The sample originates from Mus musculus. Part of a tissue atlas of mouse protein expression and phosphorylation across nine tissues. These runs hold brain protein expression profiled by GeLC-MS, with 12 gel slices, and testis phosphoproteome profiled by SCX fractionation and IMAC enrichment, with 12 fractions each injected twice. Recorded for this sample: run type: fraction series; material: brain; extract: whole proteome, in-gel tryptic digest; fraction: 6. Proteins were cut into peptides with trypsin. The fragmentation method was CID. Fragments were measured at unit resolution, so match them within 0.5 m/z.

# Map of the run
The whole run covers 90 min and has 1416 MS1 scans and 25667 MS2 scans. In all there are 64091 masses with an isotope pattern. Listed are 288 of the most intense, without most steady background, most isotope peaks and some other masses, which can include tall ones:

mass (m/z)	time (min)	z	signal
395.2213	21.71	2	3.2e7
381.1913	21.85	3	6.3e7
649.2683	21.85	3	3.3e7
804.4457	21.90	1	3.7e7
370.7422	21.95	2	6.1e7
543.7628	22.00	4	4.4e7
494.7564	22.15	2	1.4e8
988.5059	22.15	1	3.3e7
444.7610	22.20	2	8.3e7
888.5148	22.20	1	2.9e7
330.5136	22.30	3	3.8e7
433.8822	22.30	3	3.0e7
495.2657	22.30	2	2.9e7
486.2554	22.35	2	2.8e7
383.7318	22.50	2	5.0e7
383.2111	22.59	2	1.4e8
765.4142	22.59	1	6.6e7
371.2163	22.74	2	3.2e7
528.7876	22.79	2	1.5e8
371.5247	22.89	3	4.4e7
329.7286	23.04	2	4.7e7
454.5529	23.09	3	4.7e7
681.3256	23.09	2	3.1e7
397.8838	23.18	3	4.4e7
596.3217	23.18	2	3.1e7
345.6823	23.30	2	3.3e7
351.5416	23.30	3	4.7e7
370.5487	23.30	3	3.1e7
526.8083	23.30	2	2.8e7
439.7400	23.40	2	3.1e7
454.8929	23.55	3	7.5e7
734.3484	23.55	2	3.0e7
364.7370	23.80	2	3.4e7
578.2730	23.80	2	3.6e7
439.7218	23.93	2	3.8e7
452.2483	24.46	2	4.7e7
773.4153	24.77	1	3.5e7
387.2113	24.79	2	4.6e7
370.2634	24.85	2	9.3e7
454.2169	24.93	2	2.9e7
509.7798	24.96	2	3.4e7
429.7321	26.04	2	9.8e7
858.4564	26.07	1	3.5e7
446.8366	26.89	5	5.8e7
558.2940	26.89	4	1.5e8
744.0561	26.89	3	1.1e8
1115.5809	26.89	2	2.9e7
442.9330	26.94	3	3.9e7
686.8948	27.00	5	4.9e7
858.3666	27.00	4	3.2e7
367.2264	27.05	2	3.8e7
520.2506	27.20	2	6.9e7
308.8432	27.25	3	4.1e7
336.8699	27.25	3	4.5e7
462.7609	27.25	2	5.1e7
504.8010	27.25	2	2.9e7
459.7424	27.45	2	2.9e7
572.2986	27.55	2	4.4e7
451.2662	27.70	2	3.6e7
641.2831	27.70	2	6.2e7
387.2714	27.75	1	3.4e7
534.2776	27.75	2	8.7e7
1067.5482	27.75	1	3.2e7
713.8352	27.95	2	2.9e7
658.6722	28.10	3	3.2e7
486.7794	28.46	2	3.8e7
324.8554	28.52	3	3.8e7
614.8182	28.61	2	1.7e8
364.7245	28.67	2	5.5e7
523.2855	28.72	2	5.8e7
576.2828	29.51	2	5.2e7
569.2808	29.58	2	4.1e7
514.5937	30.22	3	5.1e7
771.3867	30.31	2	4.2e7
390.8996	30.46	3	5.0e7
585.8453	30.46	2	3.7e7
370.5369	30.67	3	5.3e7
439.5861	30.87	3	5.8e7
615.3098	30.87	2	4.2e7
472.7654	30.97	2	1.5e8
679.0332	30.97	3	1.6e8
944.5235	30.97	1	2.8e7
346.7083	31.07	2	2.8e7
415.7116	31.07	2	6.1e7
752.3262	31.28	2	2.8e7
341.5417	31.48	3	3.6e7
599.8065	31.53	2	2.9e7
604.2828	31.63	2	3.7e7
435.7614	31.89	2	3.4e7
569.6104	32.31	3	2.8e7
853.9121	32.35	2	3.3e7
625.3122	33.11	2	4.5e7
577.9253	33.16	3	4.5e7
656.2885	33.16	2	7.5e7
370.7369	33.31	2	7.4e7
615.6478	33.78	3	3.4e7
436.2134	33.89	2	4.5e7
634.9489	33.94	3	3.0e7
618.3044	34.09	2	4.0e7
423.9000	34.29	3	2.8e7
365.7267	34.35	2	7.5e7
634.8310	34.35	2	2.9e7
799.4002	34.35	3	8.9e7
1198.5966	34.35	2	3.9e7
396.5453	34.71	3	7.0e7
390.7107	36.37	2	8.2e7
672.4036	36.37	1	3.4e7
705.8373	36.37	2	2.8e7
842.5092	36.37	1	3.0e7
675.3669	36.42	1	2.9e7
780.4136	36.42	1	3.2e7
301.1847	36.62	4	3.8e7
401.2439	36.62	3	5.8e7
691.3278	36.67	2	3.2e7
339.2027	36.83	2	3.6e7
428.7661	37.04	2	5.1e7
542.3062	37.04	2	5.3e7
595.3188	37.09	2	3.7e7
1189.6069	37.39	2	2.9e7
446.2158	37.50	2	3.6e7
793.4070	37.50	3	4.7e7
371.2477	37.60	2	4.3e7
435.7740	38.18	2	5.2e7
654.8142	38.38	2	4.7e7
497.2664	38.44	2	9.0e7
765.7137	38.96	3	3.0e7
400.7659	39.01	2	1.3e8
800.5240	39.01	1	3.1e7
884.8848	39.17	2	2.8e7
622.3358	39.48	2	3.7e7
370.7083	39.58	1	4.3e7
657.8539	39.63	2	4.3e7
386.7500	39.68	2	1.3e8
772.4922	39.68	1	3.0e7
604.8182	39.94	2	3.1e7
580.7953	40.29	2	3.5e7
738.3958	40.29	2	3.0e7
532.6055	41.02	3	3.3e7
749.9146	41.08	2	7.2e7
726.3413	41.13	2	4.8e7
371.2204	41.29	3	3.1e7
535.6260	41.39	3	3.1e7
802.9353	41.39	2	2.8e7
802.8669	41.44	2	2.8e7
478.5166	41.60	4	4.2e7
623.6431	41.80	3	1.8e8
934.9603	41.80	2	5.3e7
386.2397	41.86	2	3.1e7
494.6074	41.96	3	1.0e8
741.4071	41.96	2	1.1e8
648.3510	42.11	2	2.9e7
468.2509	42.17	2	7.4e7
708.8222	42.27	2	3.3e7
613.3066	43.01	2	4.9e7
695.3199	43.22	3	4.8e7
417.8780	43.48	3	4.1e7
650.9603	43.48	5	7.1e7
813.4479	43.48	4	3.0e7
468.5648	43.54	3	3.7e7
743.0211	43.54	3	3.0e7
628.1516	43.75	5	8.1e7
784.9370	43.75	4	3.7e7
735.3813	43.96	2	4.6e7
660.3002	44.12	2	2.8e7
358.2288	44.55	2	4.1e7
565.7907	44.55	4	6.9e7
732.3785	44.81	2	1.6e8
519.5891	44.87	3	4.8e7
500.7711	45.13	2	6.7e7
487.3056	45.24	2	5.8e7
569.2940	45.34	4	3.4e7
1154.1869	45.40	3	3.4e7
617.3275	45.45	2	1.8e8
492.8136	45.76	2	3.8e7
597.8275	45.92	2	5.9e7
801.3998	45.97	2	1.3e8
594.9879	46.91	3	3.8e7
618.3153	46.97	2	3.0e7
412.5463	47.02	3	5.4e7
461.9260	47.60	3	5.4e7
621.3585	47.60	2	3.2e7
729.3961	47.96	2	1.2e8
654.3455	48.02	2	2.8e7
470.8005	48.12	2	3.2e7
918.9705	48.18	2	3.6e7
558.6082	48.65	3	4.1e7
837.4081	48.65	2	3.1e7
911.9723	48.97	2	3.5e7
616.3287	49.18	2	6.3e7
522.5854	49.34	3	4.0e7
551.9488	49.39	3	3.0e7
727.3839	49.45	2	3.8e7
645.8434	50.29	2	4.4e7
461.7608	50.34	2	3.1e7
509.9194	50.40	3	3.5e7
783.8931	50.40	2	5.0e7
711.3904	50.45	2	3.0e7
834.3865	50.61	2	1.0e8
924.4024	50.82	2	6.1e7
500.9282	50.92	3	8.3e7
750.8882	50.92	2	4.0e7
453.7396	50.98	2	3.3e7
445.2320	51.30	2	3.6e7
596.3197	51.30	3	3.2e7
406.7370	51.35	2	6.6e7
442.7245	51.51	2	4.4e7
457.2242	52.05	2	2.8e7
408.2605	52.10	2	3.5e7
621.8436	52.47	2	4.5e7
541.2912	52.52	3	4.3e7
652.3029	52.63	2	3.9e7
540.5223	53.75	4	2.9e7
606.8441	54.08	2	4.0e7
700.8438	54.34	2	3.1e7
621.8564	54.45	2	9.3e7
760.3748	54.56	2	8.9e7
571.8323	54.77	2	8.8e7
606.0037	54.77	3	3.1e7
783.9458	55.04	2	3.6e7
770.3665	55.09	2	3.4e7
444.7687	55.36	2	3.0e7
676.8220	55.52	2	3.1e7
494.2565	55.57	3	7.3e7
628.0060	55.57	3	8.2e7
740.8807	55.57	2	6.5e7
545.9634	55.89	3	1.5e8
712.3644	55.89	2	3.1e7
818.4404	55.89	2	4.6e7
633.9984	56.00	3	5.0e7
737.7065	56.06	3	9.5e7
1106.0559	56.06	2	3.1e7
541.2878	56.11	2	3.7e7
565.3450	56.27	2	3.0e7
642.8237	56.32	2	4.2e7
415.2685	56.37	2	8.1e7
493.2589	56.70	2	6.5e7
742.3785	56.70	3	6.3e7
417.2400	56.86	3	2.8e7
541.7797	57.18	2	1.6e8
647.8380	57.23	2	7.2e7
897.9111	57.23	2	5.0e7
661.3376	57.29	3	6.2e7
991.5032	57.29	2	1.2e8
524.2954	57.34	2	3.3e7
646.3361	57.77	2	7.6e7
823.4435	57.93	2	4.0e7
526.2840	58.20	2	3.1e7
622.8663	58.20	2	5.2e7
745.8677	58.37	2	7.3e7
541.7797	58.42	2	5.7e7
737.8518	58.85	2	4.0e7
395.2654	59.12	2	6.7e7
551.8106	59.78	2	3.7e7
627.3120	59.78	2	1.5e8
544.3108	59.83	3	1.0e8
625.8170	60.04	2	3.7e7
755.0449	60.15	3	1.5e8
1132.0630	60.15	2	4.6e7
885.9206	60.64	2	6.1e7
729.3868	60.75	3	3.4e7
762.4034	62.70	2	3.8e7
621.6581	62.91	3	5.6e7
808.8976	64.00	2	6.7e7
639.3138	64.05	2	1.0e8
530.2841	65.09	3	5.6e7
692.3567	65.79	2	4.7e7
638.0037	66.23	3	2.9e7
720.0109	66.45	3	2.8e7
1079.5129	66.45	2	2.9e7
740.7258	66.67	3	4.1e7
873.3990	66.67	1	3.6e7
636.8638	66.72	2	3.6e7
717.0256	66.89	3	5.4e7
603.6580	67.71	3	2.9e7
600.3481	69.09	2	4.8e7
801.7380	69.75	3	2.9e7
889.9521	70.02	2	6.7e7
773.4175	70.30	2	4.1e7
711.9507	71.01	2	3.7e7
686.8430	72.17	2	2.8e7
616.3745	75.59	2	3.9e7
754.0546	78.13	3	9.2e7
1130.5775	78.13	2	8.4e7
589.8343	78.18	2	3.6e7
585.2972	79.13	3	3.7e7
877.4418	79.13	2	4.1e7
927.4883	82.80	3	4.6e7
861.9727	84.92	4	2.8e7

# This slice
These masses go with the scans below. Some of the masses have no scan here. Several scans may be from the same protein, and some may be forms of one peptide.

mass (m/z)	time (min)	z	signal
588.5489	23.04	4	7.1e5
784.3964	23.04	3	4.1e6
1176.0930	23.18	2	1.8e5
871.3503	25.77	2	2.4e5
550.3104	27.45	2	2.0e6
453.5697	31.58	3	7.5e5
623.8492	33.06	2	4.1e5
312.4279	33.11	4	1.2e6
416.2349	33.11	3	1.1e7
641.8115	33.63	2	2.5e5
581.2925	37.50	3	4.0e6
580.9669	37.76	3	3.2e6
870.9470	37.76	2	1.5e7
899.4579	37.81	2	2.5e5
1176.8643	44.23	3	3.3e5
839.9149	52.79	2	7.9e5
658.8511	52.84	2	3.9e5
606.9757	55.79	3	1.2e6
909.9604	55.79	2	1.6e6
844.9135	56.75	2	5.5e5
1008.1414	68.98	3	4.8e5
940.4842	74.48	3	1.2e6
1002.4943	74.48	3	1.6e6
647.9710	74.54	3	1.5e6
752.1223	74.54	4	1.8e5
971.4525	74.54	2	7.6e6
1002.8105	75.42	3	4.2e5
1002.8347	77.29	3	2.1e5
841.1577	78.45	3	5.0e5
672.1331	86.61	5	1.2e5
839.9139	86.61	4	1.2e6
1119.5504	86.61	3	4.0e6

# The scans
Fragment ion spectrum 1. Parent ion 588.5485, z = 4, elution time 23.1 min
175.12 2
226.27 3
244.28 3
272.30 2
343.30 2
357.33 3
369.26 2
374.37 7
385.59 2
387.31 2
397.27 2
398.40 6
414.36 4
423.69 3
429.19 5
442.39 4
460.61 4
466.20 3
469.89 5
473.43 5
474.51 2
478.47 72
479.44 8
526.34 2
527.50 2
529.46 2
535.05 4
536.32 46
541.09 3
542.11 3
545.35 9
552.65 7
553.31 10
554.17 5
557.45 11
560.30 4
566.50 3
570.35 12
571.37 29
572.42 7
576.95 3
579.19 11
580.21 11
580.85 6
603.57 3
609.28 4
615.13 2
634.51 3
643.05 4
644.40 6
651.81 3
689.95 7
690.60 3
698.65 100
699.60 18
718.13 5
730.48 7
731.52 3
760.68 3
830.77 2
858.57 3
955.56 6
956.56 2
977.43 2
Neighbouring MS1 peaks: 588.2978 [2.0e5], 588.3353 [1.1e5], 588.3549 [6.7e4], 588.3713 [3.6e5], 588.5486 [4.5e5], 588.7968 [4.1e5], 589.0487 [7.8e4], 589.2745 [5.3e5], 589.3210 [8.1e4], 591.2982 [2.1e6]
Identified fragments: y4 = 398.40, y5 +Q = 526.34, y7 +GM[Oxidation] = 730.48, y8 +Q = 858.57, y9 +P = 955.56, y9^2 = 478.47, b5 = 580.21, b11^2 = 557.45, b14^2 +PGQ = 698.65, y7 13C = 731.52, y9 13C = 956.56
Call: TPPQRPPPQGGPGQPQGM[Oxidation]QPPGK picked at isotope +1 (confidence 80%)

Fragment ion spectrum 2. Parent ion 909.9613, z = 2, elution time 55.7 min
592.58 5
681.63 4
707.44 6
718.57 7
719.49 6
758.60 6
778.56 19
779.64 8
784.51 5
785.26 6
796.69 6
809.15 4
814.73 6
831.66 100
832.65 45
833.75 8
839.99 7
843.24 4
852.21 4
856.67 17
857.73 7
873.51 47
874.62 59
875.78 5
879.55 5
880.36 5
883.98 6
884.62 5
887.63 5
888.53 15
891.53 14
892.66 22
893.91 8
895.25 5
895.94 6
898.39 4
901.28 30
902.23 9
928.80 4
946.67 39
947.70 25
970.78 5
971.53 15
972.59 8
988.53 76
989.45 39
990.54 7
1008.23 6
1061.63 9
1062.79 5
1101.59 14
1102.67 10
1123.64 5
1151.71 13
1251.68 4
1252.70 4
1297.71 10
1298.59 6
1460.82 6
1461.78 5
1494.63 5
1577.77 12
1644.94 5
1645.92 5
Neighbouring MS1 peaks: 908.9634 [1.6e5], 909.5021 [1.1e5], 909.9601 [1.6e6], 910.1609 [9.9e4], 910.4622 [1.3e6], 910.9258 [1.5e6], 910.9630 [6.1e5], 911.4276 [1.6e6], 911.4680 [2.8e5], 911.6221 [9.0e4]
Identified fragments: y6 = 718.57, y7 +L = 831.66, y8 +D = 946.67, y9 +D = 1061.63, y13^2 = 796.69, b6 = 758.60, b7 +D = 873.51, b8 +D = 988.53, b9 +L = 1101.59, b11 +PV = 1297.71, b12 +Y = 1460.82, y14-NH3 = 1645.92, b8-NH3 = 971.53, b13-H2O^2 = 778.56, parent-H2O^2 = 901.28, y7 13C = 832.65, y8 13C = 947.70, b8-NH3 13C = 972.59, b8 13C = 989.45, y9 13C = 1062.79, b9 13C = 1102.67, b11 13C = 1298.59, b12 13C = 1461.78
Call: RAWNTEDDLPVYLAR (confidence 99%)

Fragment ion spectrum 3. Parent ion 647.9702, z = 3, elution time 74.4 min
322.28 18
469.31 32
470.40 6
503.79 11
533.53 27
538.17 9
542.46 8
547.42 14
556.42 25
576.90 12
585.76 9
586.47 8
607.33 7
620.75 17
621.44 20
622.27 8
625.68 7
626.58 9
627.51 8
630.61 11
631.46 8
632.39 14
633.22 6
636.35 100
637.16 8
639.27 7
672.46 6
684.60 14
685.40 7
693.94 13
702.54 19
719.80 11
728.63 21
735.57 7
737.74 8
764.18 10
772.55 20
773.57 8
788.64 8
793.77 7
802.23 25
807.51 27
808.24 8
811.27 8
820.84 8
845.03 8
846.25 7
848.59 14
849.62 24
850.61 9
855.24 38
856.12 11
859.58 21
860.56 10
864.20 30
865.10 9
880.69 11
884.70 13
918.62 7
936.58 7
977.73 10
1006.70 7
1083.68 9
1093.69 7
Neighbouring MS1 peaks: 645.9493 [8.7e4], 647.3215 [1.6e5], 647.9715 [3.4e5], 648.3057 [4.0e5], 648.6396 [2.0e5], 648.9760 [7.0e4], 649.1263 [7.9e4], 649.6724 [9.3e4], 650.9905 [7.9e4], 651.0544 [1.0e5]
Identified fragments: y4 = 556.42, y6 +ES = 772.55, y7 +S = 859.58, y8 +F = 1006.70, y8^2 = 503.79, y9 +S = 1093.69, y9^2 = 547.42, y13^2 = 764.18, y14^2 +L = 820.84, y15^2 +S = 864.20, b7 = 702.54, b8 +F = 849.62, b9 +S = 936.58, b10 +F = 1083.68, b10^2 = 542.46, b13^2 +SES = 693.94, b14^2 +S = 737.74, b15^2 +F = 811.27, b16^2 +F = 884.70, y15-H2O^2 = 855.24, b9-H2O = 918.62, b10-H2O^2 = 533.53, b11-H2O^2 = 576.90, b14-H2O^2 = 728.63, b15-H2O^2 = 802.23, y2 or y5^2 = 322.28, y6 13C = 773.57, b8 13C = 850.61, y7 13C = 860.56
Call: SQSLTNAFSFSESSFFR (confidence 99%)

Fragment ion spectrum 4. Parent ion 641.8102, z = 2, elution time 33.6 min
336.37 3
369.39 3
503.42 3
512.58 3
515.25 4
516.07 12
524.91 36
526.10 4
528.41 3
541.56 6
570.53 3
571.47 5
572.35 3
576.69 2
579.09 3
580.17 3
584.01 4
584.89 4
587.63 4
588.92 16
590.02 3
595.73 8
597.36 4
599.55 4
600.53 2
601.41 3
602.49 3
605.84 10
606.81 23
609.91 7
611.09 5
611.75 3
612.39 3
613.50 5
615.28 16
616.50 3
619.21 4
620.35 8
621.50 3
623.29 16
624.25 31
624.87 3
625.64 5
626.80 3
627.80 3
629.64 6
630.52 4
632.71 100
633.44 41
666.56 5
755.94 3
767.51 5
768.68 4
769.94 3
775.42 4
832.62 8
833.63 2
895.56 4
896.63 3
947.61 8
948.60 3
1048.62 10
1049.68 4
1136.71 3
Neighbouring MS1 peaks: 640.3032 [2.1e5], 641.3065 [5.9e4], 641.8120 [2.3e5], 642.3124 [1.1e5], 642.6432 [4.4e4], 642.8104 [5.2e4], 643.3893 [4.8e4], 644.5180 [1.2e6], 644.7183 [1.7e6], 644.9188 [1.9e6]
Identified fragments: y8 = 832.62, y9 +N[Deamidated] = 947.61, y10 +T = 1048.62, y10^2 = 524.91, b3 +AYT = 336.37, b11 = 1136.71, y10-H2O^2 = 516.07, b6-NH3 = 620.35, parent-H2O^2 = 632.71, b6-NH3 13C = 621.50, y8 13C = 833.63, y9 13C = 948.60, y10 13C = 1049.68
Call: AYTN[Deamidated]GESEVAIK (confidence 95%)

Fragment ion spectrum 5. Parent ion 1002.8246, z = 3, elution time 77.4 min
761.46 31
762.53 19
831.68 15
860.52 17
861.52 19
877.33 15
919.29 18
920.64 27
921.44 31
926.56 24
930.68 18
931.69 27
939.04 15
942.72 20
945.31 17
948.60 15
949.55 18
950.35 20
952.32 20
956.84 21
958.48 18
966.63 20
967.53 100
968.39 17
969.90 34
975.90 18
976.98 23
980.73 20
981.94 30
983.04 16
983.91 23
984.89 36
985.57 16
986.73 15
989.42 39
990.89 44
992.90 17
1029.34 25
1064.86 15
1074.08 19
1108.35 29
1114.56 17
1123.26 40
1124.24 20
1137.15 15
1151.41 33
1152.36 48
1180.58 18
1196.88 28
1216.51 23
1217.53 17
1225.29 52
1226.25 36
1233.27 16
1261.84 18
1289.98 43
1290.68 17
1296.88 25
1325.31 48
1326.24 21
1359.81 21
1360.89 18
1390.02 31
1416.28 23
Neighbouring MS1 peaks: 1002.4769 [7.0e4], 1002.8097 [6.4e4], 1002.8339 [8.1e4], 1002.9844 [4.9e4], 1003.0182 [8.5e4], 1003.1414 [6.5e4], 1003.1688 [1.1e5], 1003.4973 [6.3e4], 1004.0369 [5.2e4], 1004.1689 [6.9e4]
Identified fragments: y6 = 761.46, y7 +V = 860.52, y8 +A = 931.69, y20^2 = 1108.35, y22^2 +FS = 1225.29, y23^2 +E = 1289.98, y24^2 +A = 1325.31, y26^3 +EQ = 969.90, b8 = 920.64, b18^2 = 956.84, b21^2 +YAV = 1123.26, b26^2 = 1416.28, b12 or b25^2 = 1359.81, y6 13C = 762.53
Call: VEQAEFSELNLVAHADGTYAVDMQVLR picked at isotope +1 (confidence 40%); or VEQ[Deamidated]AEFSELNLVAHADGTYAVDMQVLR (confidence 25%); or VEQAEFSELN[Deamidated]LVAHADGTYAVDMQVLR (confidence 15%)

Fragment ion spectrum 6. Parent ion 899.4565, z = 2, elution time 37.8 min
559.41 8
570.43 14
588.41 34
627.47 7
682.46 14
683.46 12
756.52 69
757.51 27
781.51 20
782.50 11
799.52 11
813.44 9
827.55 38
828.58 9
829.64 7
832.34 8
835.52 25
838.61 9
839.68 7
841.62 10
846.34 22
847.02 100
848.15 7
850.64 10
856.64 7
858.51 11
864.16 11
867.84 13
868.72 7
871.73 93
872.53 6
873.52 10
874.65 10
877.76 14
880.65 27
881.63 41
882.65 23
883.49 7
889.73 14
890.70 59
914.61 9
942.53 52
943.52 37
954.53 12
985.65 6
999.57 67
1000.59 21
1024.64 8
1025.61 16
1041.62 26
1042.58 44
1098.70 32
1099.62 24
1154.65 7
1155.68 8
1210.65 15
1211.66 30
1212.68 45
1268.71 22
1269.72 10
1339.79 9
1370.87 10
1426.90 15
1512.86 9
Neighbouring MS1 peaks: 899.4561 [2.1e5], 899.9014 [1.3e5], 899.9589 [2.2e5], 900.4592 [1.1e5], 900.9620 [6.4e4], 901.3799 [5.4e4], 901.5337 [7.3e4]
Identified fragments: y6 = 588.41, y8 +PA = 756.52, y9 +A = 827.55, y10 +D[Carbamidomethyl] = 999.57, y11 +V = 1098.70, y12 +L = 1211.66, y13 +G = 1268.71, y14 +A = 1339.79, y15 +S = 1426.90, y18^2 +TAA = 835.52, b9 = 799.52, b11 +D[Carbamidomethyl]A = 1042.58, b13 +PA = 1210.65, b8-H2O = 682.46, b9-H2O = 781.51, b10-NH3 = 954.53, b11-H2O = 1024.64, b11-NH3 = 1025.61, a7 = 559.41, y6-H2O or b7-NH3 = 570.43, parent-H2O^2 = 890.70, y8 13C = 757.51, y9 13C = 828.58, y10 13C = 1000.59, y11 13C = 1099.62, y13 13C = 1269.72
Call: QTAASAGLVD[Carbamidomethyl]APAPSAASR (confidence 75%)

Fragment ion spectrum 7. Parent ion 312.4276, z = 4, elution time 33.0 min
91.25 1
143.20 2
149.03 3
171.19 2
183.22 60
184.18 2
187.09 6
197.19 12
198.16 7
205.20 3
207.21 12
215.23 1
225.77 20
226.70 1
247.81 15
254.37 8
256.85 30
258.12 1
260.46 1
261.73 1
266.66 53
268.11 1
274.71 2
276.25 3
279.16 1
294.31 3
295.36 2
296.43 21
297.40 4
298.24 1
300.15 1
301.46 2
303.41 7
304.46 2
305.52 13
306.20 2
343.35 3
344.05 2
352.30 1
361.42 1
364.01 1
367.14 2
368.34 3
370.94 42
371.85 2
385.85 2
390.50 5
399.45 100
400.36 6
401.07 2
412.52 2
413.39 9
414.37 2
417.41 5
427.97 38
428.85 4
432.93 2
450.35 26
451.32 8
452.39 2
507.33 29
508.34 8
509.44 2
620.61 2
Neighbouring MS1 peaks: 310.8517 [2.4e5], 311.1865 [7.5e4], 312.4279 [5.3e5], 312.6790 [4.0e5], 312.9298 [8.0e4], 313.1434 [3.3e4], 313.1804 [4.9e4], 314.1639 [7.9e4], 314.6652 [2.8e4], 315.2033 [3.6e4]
Identified fragments: y2 +QR = 303.41, y3 +F = 450.35, y3^2 = 225.77, y4 +G = 507.33, y4^2 = 254.37, y6^2 +DL = 368.34, b4^2 = 256.85, b6^2 +DL = 370.94, b7^2 +G = 399.45, b5-H2O^2 = 305.52, y3 13C = 451.32, y4 13C = 508.34
Call: RILEDLGFQR (confidence 98%)

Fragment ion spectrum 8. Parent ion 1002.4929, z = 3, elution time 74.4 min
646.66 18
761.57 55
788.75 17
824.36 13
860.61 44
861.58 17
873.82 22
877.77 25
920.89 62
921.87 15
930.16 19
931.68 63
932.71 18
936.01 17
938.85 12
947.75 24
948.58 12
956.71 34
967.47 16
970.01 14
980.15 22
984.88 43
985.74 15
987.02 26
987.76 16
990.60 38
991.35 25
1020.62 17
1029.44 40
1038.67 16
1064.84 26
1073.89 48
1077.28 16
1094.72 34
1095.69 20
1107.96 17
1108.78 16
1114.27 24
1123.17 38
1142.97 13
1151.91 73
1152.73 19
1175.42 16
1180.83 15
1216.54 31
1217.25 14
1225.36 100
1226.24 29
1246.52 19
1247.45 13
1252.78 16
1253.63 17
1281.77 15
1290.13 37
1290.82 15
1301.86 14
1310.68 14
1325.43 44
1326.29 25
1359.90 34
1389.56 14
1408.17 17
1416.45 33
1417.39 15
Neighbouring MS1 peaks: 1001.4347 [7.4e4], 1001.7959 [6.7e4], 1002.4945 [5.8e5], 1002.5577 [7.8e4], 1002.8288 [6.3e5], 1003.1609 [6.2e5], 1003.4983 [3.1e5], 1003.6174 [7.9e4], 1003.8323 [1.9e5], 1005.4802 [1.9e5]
Identified fragments: y5 = 646.66, y6 +D = 761.57, y7 +V = 860.61, y8 +A = 931.68, y9 +Y = 1094.72, y11 +GT = 1252.78, y14^2 +HAD = 788.75, y15^2 +A = 824.36, y16^2 +V = 873.82, y17^2 +L = 930.16, y21^2 = 1151.91, y22^2 +F = 1225.36, y23^2 +E = 1290.13, y24^2 +A = 1325.43, y25^2 +Q = 1389.56, b16^2 = 877.77, b18^2 +GT = 956.71, b20^2 +YA = 1073.89, b21^2 +V = 1123.17, b22^2 +D = 1180.83, b23^2 +M = 1246.52, b26^2 +QVL = 1416.45, b18-H2O^2 = 947.75, b20-H2O^2 = 1064.84, b21-H2O^2 = 1114.27, b25^2 or b12 = 1359.90, y7 13C = 861.58, y8 13C = 932.71, y9 13C = 1095.69
Call: VEQAEFSELNLVAHADGTYAVDMQVLR (confidence 99%)

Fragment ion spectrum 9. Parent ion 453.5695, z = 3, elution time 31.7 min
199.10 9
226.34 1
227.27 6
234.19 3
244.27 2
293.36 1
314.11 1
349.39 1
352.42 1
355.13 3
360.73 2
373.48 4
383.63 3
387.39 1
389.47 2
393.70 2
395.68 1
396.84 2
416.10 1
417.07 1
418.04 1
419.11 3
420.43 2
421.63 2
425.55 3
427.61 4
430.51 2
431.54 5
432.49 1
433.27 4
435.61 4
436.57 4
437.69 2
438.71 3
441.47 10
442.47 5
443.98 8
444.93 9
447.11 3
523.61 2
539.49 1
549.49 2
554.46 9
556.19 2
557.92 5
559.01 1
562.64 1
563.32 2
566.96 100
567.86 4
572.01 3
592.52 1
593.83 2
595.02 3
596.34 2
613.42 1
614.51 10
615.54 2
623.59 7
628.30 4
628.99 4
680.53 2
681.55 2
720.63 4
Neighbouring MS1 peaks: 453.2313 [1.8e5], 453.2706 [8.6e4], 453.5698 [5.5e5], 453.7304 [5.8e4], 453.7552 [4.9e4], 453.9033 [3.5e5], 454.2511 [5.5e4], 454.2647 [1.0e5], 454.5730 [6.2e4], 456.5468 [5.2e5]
Identified fragments: y2 +SK = 234.19, y3^2 +Y = 199.10, y11^2 = 566.96, b11-H2O^2 = 554.46
Call: QPSSPALPSPYSK (confidence 45%)

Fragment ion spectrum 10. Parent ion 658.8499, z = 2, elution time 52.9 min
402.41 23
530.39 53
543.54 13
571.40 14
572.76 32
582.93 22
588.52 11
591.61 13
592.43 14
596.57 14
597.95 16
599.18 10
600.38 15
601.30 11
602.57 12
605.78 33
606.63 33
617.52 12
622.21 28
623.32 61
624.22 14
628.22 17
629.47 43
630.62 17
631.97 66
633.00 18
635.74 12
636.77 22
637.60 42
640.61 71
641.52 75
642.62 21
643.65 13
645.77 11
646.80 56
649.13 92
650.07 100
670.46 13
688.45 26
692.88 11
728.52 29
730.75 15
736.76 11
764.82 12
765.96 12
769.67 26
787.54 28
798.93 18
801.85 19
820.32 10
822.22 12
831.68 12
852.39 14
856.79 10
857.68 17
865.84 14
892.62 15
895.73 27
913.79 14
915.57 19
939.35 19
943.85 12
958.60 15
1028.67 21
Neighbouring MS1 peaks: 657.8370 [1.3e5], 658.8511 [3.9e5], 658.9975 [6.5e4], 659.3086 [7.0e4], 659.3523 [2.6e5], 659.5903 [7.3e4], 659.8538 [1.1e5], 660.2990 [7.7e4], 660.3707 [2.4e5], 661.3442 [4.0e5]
Identified fragments: y3 +INR = 402.41, y4 +Q = 530.39, y5 +V = 629.47, y6 +V = 728.52, y7 +E = 857.68, y8 +T = 958.60, y10^2 +TW = 623.32, b6 = 688.45, b7 +V = 787.54, b8 +Q = 915.57, b9 +I = 1028.67, b5-H2O = 571.40, b6-H2O = 670.46, parent-H2O^2 = 650.07, y5 13C = 630.62
Call: ATWTEVVQINR (confidence 99%)

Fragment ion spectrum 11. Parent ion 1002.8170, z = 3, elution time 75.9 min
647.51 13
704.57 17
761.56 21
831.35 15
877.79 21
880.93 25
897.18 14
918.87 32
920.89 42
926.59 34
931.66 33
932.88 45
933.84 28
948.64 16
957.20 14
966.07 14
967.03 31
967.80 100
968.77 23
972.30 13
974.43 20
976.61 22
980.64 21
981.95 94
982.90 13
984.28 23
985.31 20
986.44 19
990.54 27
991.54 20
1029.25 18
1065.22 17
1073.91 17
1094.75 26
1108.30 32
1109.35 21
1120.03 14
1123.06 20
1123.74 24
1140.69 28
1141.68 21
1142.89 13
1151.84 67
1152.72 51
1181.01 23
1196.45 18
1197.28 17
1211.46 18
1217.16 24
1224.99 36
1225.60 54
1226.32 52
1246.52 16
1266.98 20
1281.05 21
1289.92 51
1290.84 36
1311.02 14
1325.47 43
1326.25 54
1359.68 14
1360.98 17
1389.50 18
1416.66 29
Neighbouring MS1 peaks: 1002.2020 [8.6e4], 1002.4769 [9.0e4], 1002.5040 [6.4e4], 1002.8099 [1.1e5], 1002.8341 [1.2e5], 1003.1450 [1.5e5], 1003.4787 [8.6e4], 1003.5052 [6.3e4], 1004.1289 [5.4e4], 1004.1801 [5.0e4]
Against scan 8, the neutral mass is about 0.97 Da heavier. The peaks in common include that scan's b18^2, b26^2, y6, y8, y9 and y22^2.
Identified fragments: y6 = 761.56, y8 +AV = 931.66, y9 +Y = 1094.75, y22^2 = 1225.60, b6 = 704.57, b18^2 = 957.20, b21^2 +YAV = 1123.74, b24^2 +DMQ = 1311.02, b26^2 +VL = 1416.66
Call: VEQAEFSELN[Deamidated]LVAHADGTYAVDMQVLR (confidence 70%); or VEQ[Deamidated]AEFSELNLVAHADGTYAVDMQVLR (confidence 10%)
Positional isomers that this scan does not fully resolve.

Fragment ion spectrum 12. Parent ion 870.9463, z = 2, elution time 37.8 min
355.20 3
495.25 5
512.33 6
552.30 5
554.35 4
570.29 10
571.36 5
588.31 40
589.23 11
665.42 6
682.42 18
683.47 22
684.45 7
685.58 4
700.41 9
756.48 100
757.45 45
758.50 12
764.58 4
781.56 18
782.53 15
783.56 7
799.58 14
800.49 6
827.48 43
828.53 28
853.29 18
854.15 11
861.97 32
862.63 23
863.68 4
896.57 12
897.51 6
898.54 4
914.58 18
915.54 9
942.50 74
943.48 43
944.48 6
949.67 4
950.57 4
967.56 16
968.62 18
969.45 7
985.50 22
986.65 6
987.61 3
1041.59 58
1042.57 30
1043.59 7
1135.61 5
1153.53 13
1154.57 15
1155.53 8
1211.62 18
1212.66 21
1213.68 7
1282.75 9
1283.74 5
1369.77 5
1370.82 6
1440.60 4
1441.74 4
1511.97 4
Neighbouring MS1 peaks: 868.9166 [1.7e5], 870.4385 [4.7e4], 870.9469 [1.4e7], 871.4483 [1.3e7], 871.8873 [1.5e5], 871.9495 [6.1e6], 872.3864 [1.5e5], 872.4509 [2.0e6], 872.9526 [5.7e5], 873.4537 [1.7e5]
Identified fragments: y6 = 588.31, y8 +PA = 756.48, y9 +A = 827.48, y10 +D = 942.50, y11 +V = 1041.59, y12 +L = 1154.57, y13 +G = 1211.62, y14 +A = 1282.75, y15 +S = 1369.77, b8 = 700.41, b9 +V = 799.58, b10 +D = 914.58, b11 +A = 985.50, b13 +PA = 1153.53, b4-NH3 = 355.20, b8-H2O = 682.42, b8-NH3 = 683.47, b9-H2O = 781.56, b10-H2O = 896.57, b11-H2O = 967.56, b13-H2O = 1135.61, b7-NH3 or y6-H2O = 570.29, parent-H2O^2 = 861.97, y6 13C = 589.23, b8-NH3 13C = 684.45, y8 13C = 757.45, b9 13C = 800.49, y9 13C = 828.53, b10 13C = 915.54, y10 13C = 943.48, b11 13C = 986.65, y11 13C = 1042.57, y12 13C = 1155.53, y14 13C = 1283.74
Call: QTAASAGLVDAPAPSAASR (confidence 99%)

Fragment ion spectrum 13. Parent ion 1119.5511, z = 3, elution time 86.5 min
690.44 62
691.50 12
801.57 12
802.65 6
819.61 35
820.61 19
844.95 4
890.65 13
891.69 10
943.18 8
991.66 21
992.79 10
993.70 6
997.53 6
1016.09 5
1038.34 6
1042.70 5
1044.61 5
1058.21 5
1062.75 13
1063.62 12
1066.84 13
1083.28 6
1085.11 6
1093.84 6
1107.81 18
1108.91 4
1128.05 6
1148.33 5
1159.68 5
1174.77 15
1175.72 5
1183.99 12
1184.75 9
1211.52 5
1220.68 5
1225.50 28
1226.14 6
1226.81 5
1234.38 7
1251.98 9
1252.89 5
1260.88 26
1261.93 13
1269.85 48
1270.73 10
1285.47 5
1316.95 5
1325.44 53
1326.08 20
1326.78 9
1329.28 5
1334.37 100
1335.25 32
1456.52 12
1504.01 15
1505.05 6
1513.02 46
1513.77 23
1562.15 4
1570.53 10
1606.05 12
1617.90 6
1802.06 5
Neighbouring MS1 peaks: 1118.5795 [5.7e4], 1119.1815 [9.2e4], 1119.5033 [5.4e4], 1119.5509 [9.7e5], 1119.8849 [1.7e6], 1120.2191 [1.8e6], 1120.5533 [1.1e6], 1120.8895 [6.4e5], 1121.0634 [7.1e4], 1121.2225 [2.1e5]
Identified fragments: y6 = 690.44, y7 +E = 819.61, y8 +A = 890.65, y9 +T = 991.66, y10 +A = 1062.75, y12 +TY = 1326.78, y23^2 = 1226.81, b14 = 1617.90, b16 +AL = 1802.06, b18^2 +TQ = 1016.09, b19^2 +T = 1066.84, b20^2 +Y = 1148.33, b21^2 +A = 1183.99, b22^2 +T = 1234.38, b23^2 +A = 1269.85, b24^2 +E = 1334.37, b26^2 +PF = 1456.52, b27^2 +I = 1513.02, b28^2 +D = 1570.53, b29^2 +A = 1606.05, y7-H2O = 801.57, y10-H2O = 1044.61, b17-H2O^2 = 943.18, b21-H2O^2 = 1174.77, b22-H2O^2 = 1225.50, b23-H2O^2 = 1260.88, b24-H2O^2 = 1325.44, b27-H2O^2 = 1504.01, y6 13C = 691.50, y7 13C = 820.61, y9 13C = 992.79
Call: VENHYDFQDIASVVALTQTYATAEPFIDAK (confidence 99%)

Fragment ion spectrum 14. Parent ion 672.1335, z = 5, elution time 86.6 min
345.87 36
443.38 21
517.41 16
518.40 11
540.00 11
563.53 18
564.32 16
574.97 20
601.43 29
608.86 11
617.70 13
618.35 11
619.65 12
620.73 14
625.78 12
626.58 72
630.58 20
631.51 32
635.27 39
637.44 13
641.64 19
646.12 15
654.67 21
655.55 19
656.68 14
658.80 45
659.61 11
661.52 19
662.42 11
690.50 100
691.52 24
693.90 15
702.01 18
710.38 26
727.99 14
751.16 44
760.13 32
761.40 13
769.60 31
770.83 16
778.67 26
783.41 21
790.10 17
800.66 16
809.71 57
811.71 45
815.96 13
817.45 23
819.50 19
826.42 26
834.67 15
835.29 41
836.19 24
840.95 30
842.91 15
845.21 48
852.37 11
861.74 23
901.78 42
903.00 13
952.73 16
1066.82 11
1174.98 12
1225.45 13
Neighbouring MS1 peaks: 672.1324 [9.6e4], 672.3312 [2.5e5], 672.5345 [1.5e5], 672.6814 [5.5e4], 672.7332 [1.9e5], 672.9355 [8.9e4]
Same neutral mass as scan 13, at another charge and at about the same time. Recurring here: that scan's b19^2, y6 and y7.
Identified fragments: y6 = 690.50, y6^2 = 345.87, y7 +E = 819.50, y13^2 = 727.99, y15^2 +LT = 835.29, b8^2 = 517.41, b9^2 +D = 574.97, b10^2 +I = 631.51, b12^2 +AS = 710.38, b13^2 +V = 760.13, b14^2 +V = 809.71, b15^2 +A = 845.21, b16^2 +L = 901.78, b19^2 +TQT = 1066.82, y6 13C = 691.52
Call: VENHYDFQDIASVVALTQTYATAEPFIDAK (confidence 90%)

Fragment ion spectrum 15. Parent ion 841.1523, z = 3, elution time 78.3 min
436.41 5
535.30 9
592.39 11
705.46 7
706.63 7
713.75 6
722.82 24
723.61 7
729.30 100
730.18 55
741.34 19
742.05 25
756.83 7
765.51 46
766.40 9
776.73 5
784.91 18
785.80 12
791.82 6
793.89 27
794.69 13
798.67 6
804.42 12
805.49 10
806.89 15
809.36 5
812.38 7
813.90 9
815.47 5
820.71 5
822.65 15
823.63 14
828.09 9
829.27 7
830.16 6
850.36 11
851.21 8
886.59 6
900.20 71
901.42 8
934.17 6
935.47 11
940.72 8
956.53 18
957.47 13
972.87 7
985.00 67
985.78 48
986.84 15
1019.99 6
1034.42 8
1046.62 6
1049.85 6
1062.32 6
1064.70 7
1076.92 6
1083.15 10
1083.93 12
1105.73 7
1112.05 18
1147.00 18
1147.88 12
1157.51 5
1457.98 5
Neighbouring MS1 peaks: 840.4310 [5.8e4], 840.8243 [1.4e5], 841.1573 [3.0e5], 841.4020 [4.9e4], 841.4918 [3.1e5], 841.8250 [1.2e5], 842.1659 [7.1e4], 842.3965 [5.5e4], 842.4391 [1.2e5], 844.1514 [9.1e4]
Identified fragments: y13 = 1457.98, y13^2 = 729.30, y14^2 +E = 793.89, y15^2 +L = 850.36, y16^2 +V = 900.20, y17^2 +L = 956.53, y18^2 +G = 985.00, y20^2 +PV = 1083.15, y20^3 = 722.82, y21^2 +G = 1112.05, y22^2 +A = 1147.00, y22^3 = 765.51, b9 = 822.65, b10 +L = 935.47, b11 +E = 1064.70, b6-H2O = 535.30, b7-H2O = 592.39, b8-H2O = 705.46, b9-H2O = 804.42, b11-H2O = 1046.62
Call: EVAGPVGLVLEPPTLPLHQ[Deamidated]ALTLR (confidence 75%)

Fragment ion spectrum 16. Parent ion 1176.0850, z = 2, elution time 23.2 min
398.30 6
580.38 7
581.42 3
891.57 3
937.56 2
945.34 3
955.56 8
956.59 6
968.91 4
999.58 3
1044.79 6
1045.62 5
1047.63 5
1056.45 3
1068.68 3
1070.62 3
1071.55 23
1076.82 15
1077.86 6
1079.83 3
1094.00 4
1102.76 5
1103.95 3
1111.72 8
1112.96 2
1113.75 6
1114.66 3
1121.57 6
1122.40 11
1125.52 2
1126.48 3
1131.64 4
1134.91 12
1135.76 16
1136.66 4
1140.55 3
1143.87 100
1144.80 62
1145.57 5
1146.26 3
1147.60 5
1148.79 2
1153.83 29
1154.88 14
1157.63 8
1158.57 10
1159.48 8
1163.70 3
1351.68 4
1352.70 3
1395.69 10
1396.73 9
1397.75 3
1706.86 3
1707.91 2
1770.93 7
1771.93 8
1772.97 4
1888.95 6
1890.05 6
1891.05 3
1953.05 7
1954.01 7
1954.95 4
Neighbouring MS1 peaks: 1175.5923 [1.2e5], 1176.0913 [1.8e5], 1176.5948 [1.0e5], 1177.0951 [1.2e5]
Identified fragments: y4 = 398.30, y9 = 955.56, y11 +GQ = 1140.55, y14 +GGP = 1351.68, y18 = 1770.93, y21^2 +PQR = 1076.82, b5 = 580.38, b9 = 999.58, b11 +GG = 1113.75, b14 +PGQ = 1395.69, b19 = 1953.05, y9-H2O = 937.56, b5 13C = 581.42, y9 13C = 956.59, b11 13C = 1114.66, y14 13C = 1352.70, b14 13C = 1396.73, y18 13C = 1771.93, b19 13C = 1954.01
Call: TPPQRPPPQGGPGQPQGM[Oxidation]QPPGK picked at isotope +1 (confidence 70%); or TPPQRPPPQGGPGQ[Deamidated]PQGM[Oxidation]QPPGK (confidence 5%)

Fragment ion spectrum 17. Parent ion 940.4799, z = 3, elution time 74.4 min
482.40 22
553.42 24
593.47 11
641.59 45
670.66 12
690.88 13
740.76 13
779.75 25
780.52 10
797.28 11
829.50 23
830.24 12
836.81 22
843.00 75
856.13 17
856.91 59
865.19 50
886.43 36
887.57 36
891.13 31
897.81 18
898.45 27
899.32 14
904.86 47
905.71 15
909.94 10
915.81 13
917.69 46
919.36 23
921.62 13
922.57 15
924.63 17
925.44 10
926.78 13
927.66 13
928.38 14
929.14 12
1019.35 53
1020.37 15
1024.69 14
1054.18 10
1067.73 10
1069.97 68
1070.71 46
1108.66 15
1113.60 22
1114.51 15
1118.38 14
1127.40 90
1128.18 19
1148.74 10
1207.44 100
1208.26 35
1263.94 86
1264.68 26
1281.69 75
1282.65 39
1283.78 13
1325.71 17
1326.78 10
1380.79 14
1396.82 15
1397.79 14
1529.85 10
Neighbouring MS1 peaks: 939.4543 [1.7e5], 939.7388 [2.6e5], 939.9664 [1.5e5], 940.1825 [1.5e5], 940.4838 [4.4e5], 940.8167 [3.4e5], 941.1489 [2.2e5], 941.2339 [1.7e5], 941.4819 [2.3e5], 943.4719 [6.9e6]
Identified fragments: y7 = 886.43, y9 +NI = 1113.60, y11 +PA = 1281.69, y11^2 = 641.59, y12 +V = 1380.79, y12^2 = 690.88, y13^2 +V = 740.76, y14^2 +L = 797.28, y18^2 = 1019.35, y19^2 +T = 1069.97, y20^2 +D = 1127.40, y21^2 +C[Carbamidomethyl] = 1207.44, y22^2 +L = 1263.94, y22^3 = 843.00, y11-NH3 = 1264.68, y9 13C = 1114.51, y11 13C = 1282.65
Call: YELC[Carbamidomethyl]DTYPALLVVPANIPDEELKR picked at isotope +1 (confidence 25%); or YELC[Carbamidomethyl]DTYPALLVVPAN[Deamidated]IPDEELKR (confidence 15%)
The extra dalton could be deamidation or an isotope peak.

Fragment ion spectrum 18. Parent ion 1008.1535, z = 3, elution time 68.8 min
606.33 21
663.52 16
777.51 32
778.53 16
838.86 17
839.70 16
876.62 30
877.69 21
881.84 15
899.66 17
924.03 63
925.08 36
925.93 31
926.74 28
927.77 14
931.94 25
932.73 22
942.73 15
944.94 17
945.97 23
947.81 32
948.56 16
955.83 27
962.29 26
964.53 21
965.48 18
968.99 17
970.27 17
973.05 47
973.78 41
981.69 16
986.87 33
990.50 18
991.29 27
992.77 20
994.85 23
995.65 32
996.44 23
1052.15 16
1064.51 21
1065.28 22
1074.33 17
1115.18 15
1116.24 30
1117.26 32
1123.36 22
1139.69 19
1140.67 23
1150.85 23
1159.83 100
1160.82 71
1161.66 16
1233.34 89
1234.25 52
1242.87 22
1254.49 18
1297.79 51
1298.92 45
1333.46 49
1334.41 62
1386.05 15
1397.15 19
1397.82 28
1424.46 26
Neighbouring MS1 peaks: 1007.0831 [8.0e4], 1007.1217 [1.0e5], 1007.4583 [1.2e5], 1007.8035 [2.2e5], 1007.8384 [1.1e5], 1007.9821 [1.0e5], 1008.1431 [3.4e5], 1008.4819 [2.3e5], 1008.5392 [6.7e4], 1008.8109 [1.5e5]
Identified fragments: y6 = 777.51, y7 +V = 876.62, y8 +A = 947.81, y16^2 = 881.84, y18^2 +N[Deamidated]L = 995.65, y19^2 +L = 1052.15, y25^2 = 1397.82, b20^2 = 1074.33, b20-H2O^2 = 1065.28, y6 13C = 778.53, y7 13C = 877.69
Call: VEQAEFSELN[Deamidated]LVAHADGTYAVDM[Oxidation]QVLR (confidence 35%); or VEQAEFSELNLVAHADGTYAVDM[Oxidation]Q[Deamidated]VLR (confidence 20%); or VEQ[Deamidated]AEFSELNLVAHADGTYAVDM[Oxidation]QVLR (confidence 10%)
Positional isomers that this scan does not fully resolve.

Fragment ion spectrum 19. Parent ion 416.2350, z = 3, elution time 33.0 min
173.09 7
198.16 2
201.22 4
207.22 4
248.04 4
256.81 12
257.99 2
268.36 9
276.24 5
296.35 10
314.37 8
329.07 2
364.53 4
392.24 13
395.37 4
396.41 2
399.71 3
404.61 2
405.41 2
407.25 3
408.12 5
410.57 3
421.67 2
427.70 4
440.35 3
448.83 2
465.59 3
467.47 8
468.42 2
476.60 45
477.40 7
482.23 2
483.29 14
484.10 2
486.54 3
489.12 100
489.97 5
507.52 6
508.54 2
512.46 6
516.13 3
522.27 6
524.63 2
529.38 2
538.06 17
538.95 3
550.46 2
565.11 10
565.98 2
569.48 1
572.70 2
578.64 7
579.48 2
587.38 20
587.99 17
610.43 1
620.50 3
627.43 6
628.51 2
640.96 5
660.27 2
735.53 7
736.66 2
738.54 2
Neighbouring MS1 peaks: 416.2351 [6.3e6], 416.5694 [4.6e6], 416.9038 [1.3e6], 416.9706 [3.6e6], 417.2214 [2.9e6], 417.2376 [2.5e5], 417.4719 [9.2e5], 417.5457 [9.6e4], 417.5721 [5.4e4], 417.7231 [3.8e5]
Identified fragments: y4 = 507.52, y5 +L = 620.50, y6 +D = 735.53, y8^2 +LE = 489.12, b4 = 512.46, b4^2 = 256.81, b5 +D = 627.43, y4 13C = 508.54, b5 13C = 628.51, y6 13C = 736.66
Call: RILEDLGFQR (confidence 80%)

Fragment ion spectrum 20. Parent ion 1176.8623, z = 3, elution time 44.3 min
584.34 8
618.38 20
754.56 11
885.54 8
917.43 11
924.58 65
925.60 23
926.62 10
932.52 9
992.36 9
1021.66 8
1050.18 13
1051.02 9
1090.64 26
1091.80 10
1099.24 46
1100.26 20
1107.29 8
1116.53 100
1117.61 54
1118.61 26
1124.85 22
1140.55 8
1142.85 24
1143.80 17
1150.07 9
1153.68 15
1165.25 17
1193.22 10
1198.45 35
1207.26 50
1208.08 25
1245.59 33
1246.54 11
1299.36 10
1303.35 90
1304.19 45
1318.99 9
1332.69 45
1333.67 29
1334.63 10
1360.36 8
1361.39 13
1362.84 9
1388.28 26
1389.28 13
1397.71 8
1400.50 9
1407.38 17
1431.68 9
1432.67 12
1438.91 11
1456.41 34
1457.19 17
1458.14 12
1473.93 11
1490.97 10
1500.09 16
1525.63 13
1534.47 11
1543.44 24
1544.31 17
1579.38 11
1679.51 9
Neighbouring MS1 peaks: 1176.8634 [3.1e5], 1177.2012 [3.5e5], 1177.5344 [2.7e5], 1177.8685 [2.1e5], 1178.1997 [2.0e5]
Identified fragments: y6 = 618.38, y10 = 932.52, y12 +PS = 1116.53, y13 +E = 1245.59, y14 +S = 1332.69, y15 +V = 1431.68, y27^2 = 1303.35, y29^2 +GL = 1388.28, y33^2 = 1579.38, b6 = 584.34, b8 +AV = 754.56, b10 +GL = 924.58, b11 +P = 1021.66, b21^2 = 992.36, b23^2 +DV = 1099.24, b24^2 +S = 1142.85, b25^2 +E = 1207.26, b27^2 +PS = 1299.36, b31^2 = 1456.41, b32^2 +S = 1500.09, b33^2 +S = 1543.44, b30-H2O^2 = 1397.71, b32-H2O^2 = 1490.97, b33-H2O^2 = 1534.47, a12 = 1153.68, b10 13C = 925.60, y12 13C = 1117.61, y13 13C = 1246.54, y14 13C = 1333.67
Call: SAGRPDAVGLPC[Carbamidomethyl]PGGSEDTASDVSEPSGSAVSSPGDR (confidence 90%)

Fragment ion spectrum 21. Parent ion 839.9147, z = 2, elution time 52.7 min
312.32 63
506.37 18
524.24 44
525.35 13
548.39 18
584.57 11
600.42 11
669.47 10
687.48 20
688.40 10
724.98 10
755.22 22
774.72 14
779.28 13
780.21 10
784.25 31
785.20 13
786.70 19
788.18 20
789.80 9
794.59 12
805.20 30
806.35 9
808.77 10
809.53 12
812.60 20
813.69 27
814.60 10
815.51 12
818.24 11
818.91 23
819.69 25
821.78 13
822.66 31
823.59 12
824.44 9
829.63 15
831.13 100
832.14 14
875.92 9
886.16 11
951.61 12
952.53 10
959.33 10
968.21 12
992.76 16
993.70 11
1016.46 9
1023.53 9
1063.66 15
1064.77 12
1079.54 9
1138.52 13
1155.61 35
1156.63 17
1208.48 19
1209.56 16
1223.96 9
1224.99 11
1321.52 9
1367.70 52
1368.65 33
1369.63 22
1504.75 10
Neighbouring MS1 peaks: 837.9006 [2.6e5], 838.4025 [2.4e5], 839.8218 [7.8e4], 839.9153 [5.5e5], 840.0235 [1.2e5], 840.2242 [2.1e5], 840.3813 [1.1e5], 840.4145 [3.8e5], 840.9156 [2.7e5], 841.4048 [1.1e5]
Identified fragments: y2 +HR = 312.32, y4 +PN[Deamidated] = 524.24, y5 +Y = 687.48, y7 +TY = 951.61, y8 +Q = 1079.54, y9 +E = 1208.48, y10 +I = 1321.52, b5 = 600.42, b7 +QT = 829.63, b9 +YY = 1155.61, b11 +PN[Deamidated] = 1367.70, b12 +H = 1504.75, y4-H2O = 506.37, b9-NH3 = 1138.52, parent-H2O^2 = 831.13, y4 13C = 525.35, y5 13C = 688.40, b9 13C = 1156.63, y9 13C = 1209.56, b11 13C = 1368.65
Call: FPLIEQTYYPN[Deamidated]HR (confidence 99%)

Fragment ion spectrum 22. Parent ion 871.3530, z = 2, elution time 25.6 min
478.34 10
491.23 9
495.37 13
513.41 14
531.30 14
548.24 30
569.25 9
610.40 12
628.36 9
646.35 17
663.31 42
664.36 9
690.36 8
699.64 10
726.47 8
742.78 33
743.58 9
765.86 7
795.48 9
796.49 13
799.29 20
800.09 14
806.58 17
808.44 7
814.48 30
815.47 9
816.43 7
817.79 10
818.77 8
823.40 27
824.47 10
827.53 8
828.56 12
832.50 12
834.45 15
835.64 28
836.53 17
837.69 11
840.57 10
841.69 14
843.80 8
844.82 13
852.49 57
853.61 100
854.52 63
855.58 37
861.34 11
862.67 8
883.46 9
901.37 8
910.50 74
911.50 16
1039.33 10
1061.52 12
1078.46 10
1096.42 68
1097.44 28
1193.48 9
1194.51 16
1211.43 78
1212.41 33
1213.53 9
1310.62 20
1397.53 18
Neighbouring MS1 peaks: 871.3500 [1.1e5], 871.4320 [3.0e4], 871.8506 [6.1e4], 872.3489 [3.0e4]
Identified fragments: y4 = 491.23, y5 +G = 548.24, y6 +N[Deamidated] = 663.31, y7 +C[Carbamidomethyl] = 823.40, y8 +S = 910.50, y9 +E = 1039.33, y10 +G = 1096.42, y11 +D = 1211.43, y12 +V = 1310.62, y13 +S = 1397.53, y14^2 +S = 742.78, b6 = 531.30, b7 +D = 646.35, b9 +GE = 832.50, b12 +SC[Carbamidomethyl]N[Deamidated] = 1194.51, y10-H2O = 1078.46, y11-H2O = 1193.48, b6-H2O = 513.41, b7-H2O = 628.36, b9-H2O = 814.48, b10-H2O = 901.37, b11-H2O = 1061.52, parent-H2O^2 = 862.67, y6 13C = 664.36, b9-H2O 13C = 815.47, y7 13C = 824.47, y8 13C = 911.50, y10 13C = 1097.44, y11 13C = 1212.41
Call: GSISSVDGESC[Carbamidomethyl]N[Deamidated]GSNDR (confidence 99%)

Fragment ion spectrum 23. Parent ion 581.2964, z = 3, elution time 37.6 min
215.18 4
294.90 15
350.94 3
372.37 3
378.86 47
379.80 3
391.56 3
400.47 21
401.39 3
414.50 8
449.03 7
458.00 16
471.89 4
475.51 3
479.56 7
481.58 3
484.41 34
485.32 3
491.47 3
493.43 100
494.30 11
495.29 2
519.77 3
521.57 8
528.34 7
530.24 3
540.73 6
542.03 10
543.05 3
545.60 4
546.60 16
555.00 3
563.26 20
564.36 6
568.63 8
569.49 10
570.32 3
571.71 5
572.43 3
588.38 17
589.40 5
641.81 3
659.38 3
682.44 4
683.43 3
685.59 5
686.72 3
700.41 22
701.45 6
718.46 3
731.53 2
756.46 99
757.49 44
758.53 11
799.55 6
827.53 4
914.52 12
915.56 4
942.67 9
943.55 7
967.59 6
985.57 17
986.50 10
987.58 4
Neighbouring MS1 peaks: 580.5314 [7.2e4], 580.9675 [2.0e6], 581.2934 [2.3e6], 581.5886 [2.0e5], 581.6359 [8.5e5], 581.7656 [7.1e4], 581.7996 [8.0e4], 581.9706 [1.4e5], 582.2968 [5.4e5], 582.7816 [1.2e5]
Identified fragments: y6 = 588.38, y6^2 = 294.90, y7 +A = 659.38, y8 +P = 756.46, y8^2 = 378.86, y9 +A = 827.53, y10^2 +D = 471.89, y15^2 = 685.59, b4 = 372.37, b6 +SA = 530.24, b8 +GL = 700.41, b9 +V = 799.55, b9^2 = 400.47, b10 +D = 914.52, b10^2 = 458.00, b11 +A = 985.57, b11^2 = 493.43, b12^2 +P = 542.03, b8-H2O = 682.44, b11-H2O = 967.59, b11-H2O^2 = 484.41, y6 13C = 589.40, b8 13C = 701.45, y8 13C = 757.49, b10 13C = 915.56, b11 13C = 986.50
Call: QTAASAGLVDAPAPSAASR picked at isotope +1 (confidence 90%)

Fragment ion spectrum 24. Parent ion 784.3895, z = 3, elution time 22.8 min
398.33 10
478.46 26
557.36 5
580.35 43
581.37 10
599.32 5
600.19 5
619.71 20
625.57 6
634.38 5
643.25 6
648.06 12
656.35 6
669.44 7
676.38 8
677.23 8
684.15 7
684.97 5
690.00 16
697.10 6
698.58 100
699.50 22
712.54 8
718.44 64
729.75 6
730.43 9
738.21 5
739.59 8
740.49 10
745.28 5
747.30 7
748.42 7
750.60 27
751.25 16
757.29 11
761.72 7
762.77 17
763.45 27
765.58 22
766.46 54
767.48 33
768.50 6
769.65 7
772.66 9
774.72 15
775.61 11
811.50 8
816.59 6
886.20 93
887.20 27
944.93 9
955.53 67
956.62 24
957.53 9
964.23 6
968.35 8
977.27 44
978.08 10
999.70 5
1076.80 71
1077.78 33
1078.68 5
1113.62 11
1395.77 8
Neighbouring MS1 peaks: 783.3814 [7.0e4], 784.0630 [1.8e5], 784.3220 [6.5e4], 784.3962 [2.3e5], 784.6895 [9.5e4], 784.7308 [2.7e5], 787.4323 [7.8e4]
Identified fragments: y4 = 398.33, y7 +GM[Oxidation]Q = 730.43, y9 +PQ = 955.53, y9^2 = 478.46, y12^2 +PGQ[Deamidated] = 619.71, y18^2 = 886.20, y21^2 +PQR = 1076.80, y21^3 = 718.44, b5 = 580.35, b9 = 999.70, b11 +GG = 1113.62, b11^2 = 557.36, b13^2 +PG = 634.38, b14^2 +Q[Deamidated] = 698.58, b15^2 +P = 747.30, b16^2 +Q = 811.50, b19^2 +GM[Oxidation]Q = 977.27, y6-NH3 = 656.35, b13-H2O^2 = 625.57, b14-H2O^2 = 690.00, b5 13C = 581.37, y9 13C = 956.62
Call: TPPQRPPPQGGPGQ[Deamidated]PQGM[Oxidation]QPPGK (confidence 45%); or TPPQRPPPQGGPGQPQ[Deamidated]GM[Oxidation]QPPGK (confidence 25%); or TPPQRPPPQGGPGQPQGM[Oxidation]QPPGK picked at isotope +1 (confidence 20%)

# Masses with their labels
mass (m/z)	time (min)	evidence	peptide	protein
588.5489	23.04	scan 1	TPPQRPPPQGGPGQPQGM[Oxidation]QPPGK picked at isotope +1 (uncertain)	Syn2, if the peptide is right
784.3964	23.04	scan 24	TPPQRPPPQGGPGQ[Deamidated]PQGM[Oxidation]QPPGK (modification uncertain)	Syn2
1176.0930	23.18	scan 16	TPPQRPPPQGGPGQPQGM[Oxidation]QPPGK picked at isotope +1 (uncertain)	Syn2, if the peptide is right
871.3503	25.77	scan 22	GSISSVDGESC[Carbamidomethyl]N[Deamidated]GSNDR	Tbc1d23
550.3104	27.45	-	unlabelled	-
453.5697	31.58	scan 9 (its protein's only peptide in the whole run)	QPSSPALPSPYSK (only a guess)	Kif26a, if the peptide is right (rests on one peptide)
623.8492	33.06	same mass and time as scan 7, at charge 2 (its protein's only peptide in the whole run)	RILEDLGFQR	Mreg (rests on one peptide)
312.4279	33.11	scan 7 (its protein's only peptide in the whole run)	RILEDLGFQR	Mreg (rests on one peptide)
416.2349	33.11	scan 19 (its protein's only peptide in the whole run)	RILEDLGFQR (uncertain)	Mreg, if the peptide is right (rests on one peptide)
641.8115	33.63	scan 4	AYTN[Deamidated]GESEVAIK	Slc24a3
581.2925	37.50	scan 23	QTAASAGLVDAPAPSAASR picked at isotope +1	Syn2
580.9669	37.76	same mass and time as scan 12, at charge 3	QTAASAGLVDAPAPSAASR	Syn2
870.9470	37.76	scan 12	QTAASAGLVDAPAPSAASR	Syn2
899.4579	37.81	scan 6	QTAASAGLVD[Carbamidomethyl]APAPSAASR (uncertain)	Syn2, if the peptide is right
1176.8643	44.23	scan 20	SAGRPDAVGLPC[Carbamidomethyl]PGGSEDTASDVSEPSGSAVSSPGDR	Crmp1
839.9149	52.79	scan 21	FPLIEQTYYPN[Deamidated]HR	Syn2
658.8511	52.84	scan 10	ATWTEVVQINR	Pde1c
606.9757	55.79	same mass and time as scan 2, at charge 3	RAWNTEDDLPVYLAR	Crmp1
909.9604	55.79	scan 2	RAWNTEDDLPVYLAR	Crmp1
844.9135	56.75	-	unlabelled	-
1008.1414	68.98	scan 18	VEQAEFSELN[Deamidated]LVAHADGTYAVDM[Oxidation]QVLR (only a guess)	Syn2, if the peptide is right
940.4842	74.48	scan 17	YELC[Carbamidomethyl]DTYPALLVVPANIPDEELKR picked at isotope +1 (only a guess)	Mtmr2, if the peptide is right
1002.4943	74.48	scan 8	VEQAEFSELNLVAHADGTYAVDMQVLR	Syn2
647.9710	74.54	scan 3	SQSLTNAFSFSESSFFR	Syn2
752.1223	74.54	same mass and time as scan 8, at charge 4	VEQAEFSELNLVAHADGTYAVDMQVLR	Syn2
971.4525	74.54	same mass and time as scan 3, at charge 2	SQSLTNAFSFSESSFFR	Syn2
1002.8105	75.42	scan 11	VEQAEFSELN[Deamidated]LVAHADGTYAVDMQVLR (uncertain)	Syn2, if the peptide is right
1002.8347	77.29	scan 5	VEQAEFSELNLVAHADGTYAVDMQVLR picked at isotope +1 (only a guess)	Syn2, if the peptide is right
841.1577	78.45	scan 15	EVAGPVGLVLEPPTLPLHQ[Deamidated]ALTLR (uncertain)	Pik3r2, if the peptide is right
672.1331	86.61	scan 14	VENHYDFQDIASVVALTQTYATAEPFIDAK	Syn2
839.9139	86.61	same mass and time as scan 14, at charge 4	VENHYDFQDIASVVALTQTYATAEPFIDAK	Syn2
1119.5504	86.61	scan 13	VENHYDFQDIASVVALTQTYATAEPFIDAK	Syn2

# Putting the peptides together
- Scans 2 and 20: 2 peptides of Dihydropyrimidinase-related protein 1 (Crmp1, Q6P1J1). These scans cover residues 6-20 and 66-102 of its 686 residues.
- Scans 3, 8, 12, 13, 14, 21, 23 and 24: 6 peptides of Synapsin-2 (Syn2, Q64332). These scans cover residues 94-112, 144-170, 245-257, 283-312, 449-471 and 544-560 of its 586 residues. Scans 1, 5, 6, 11, 16 and 18 may belong here too.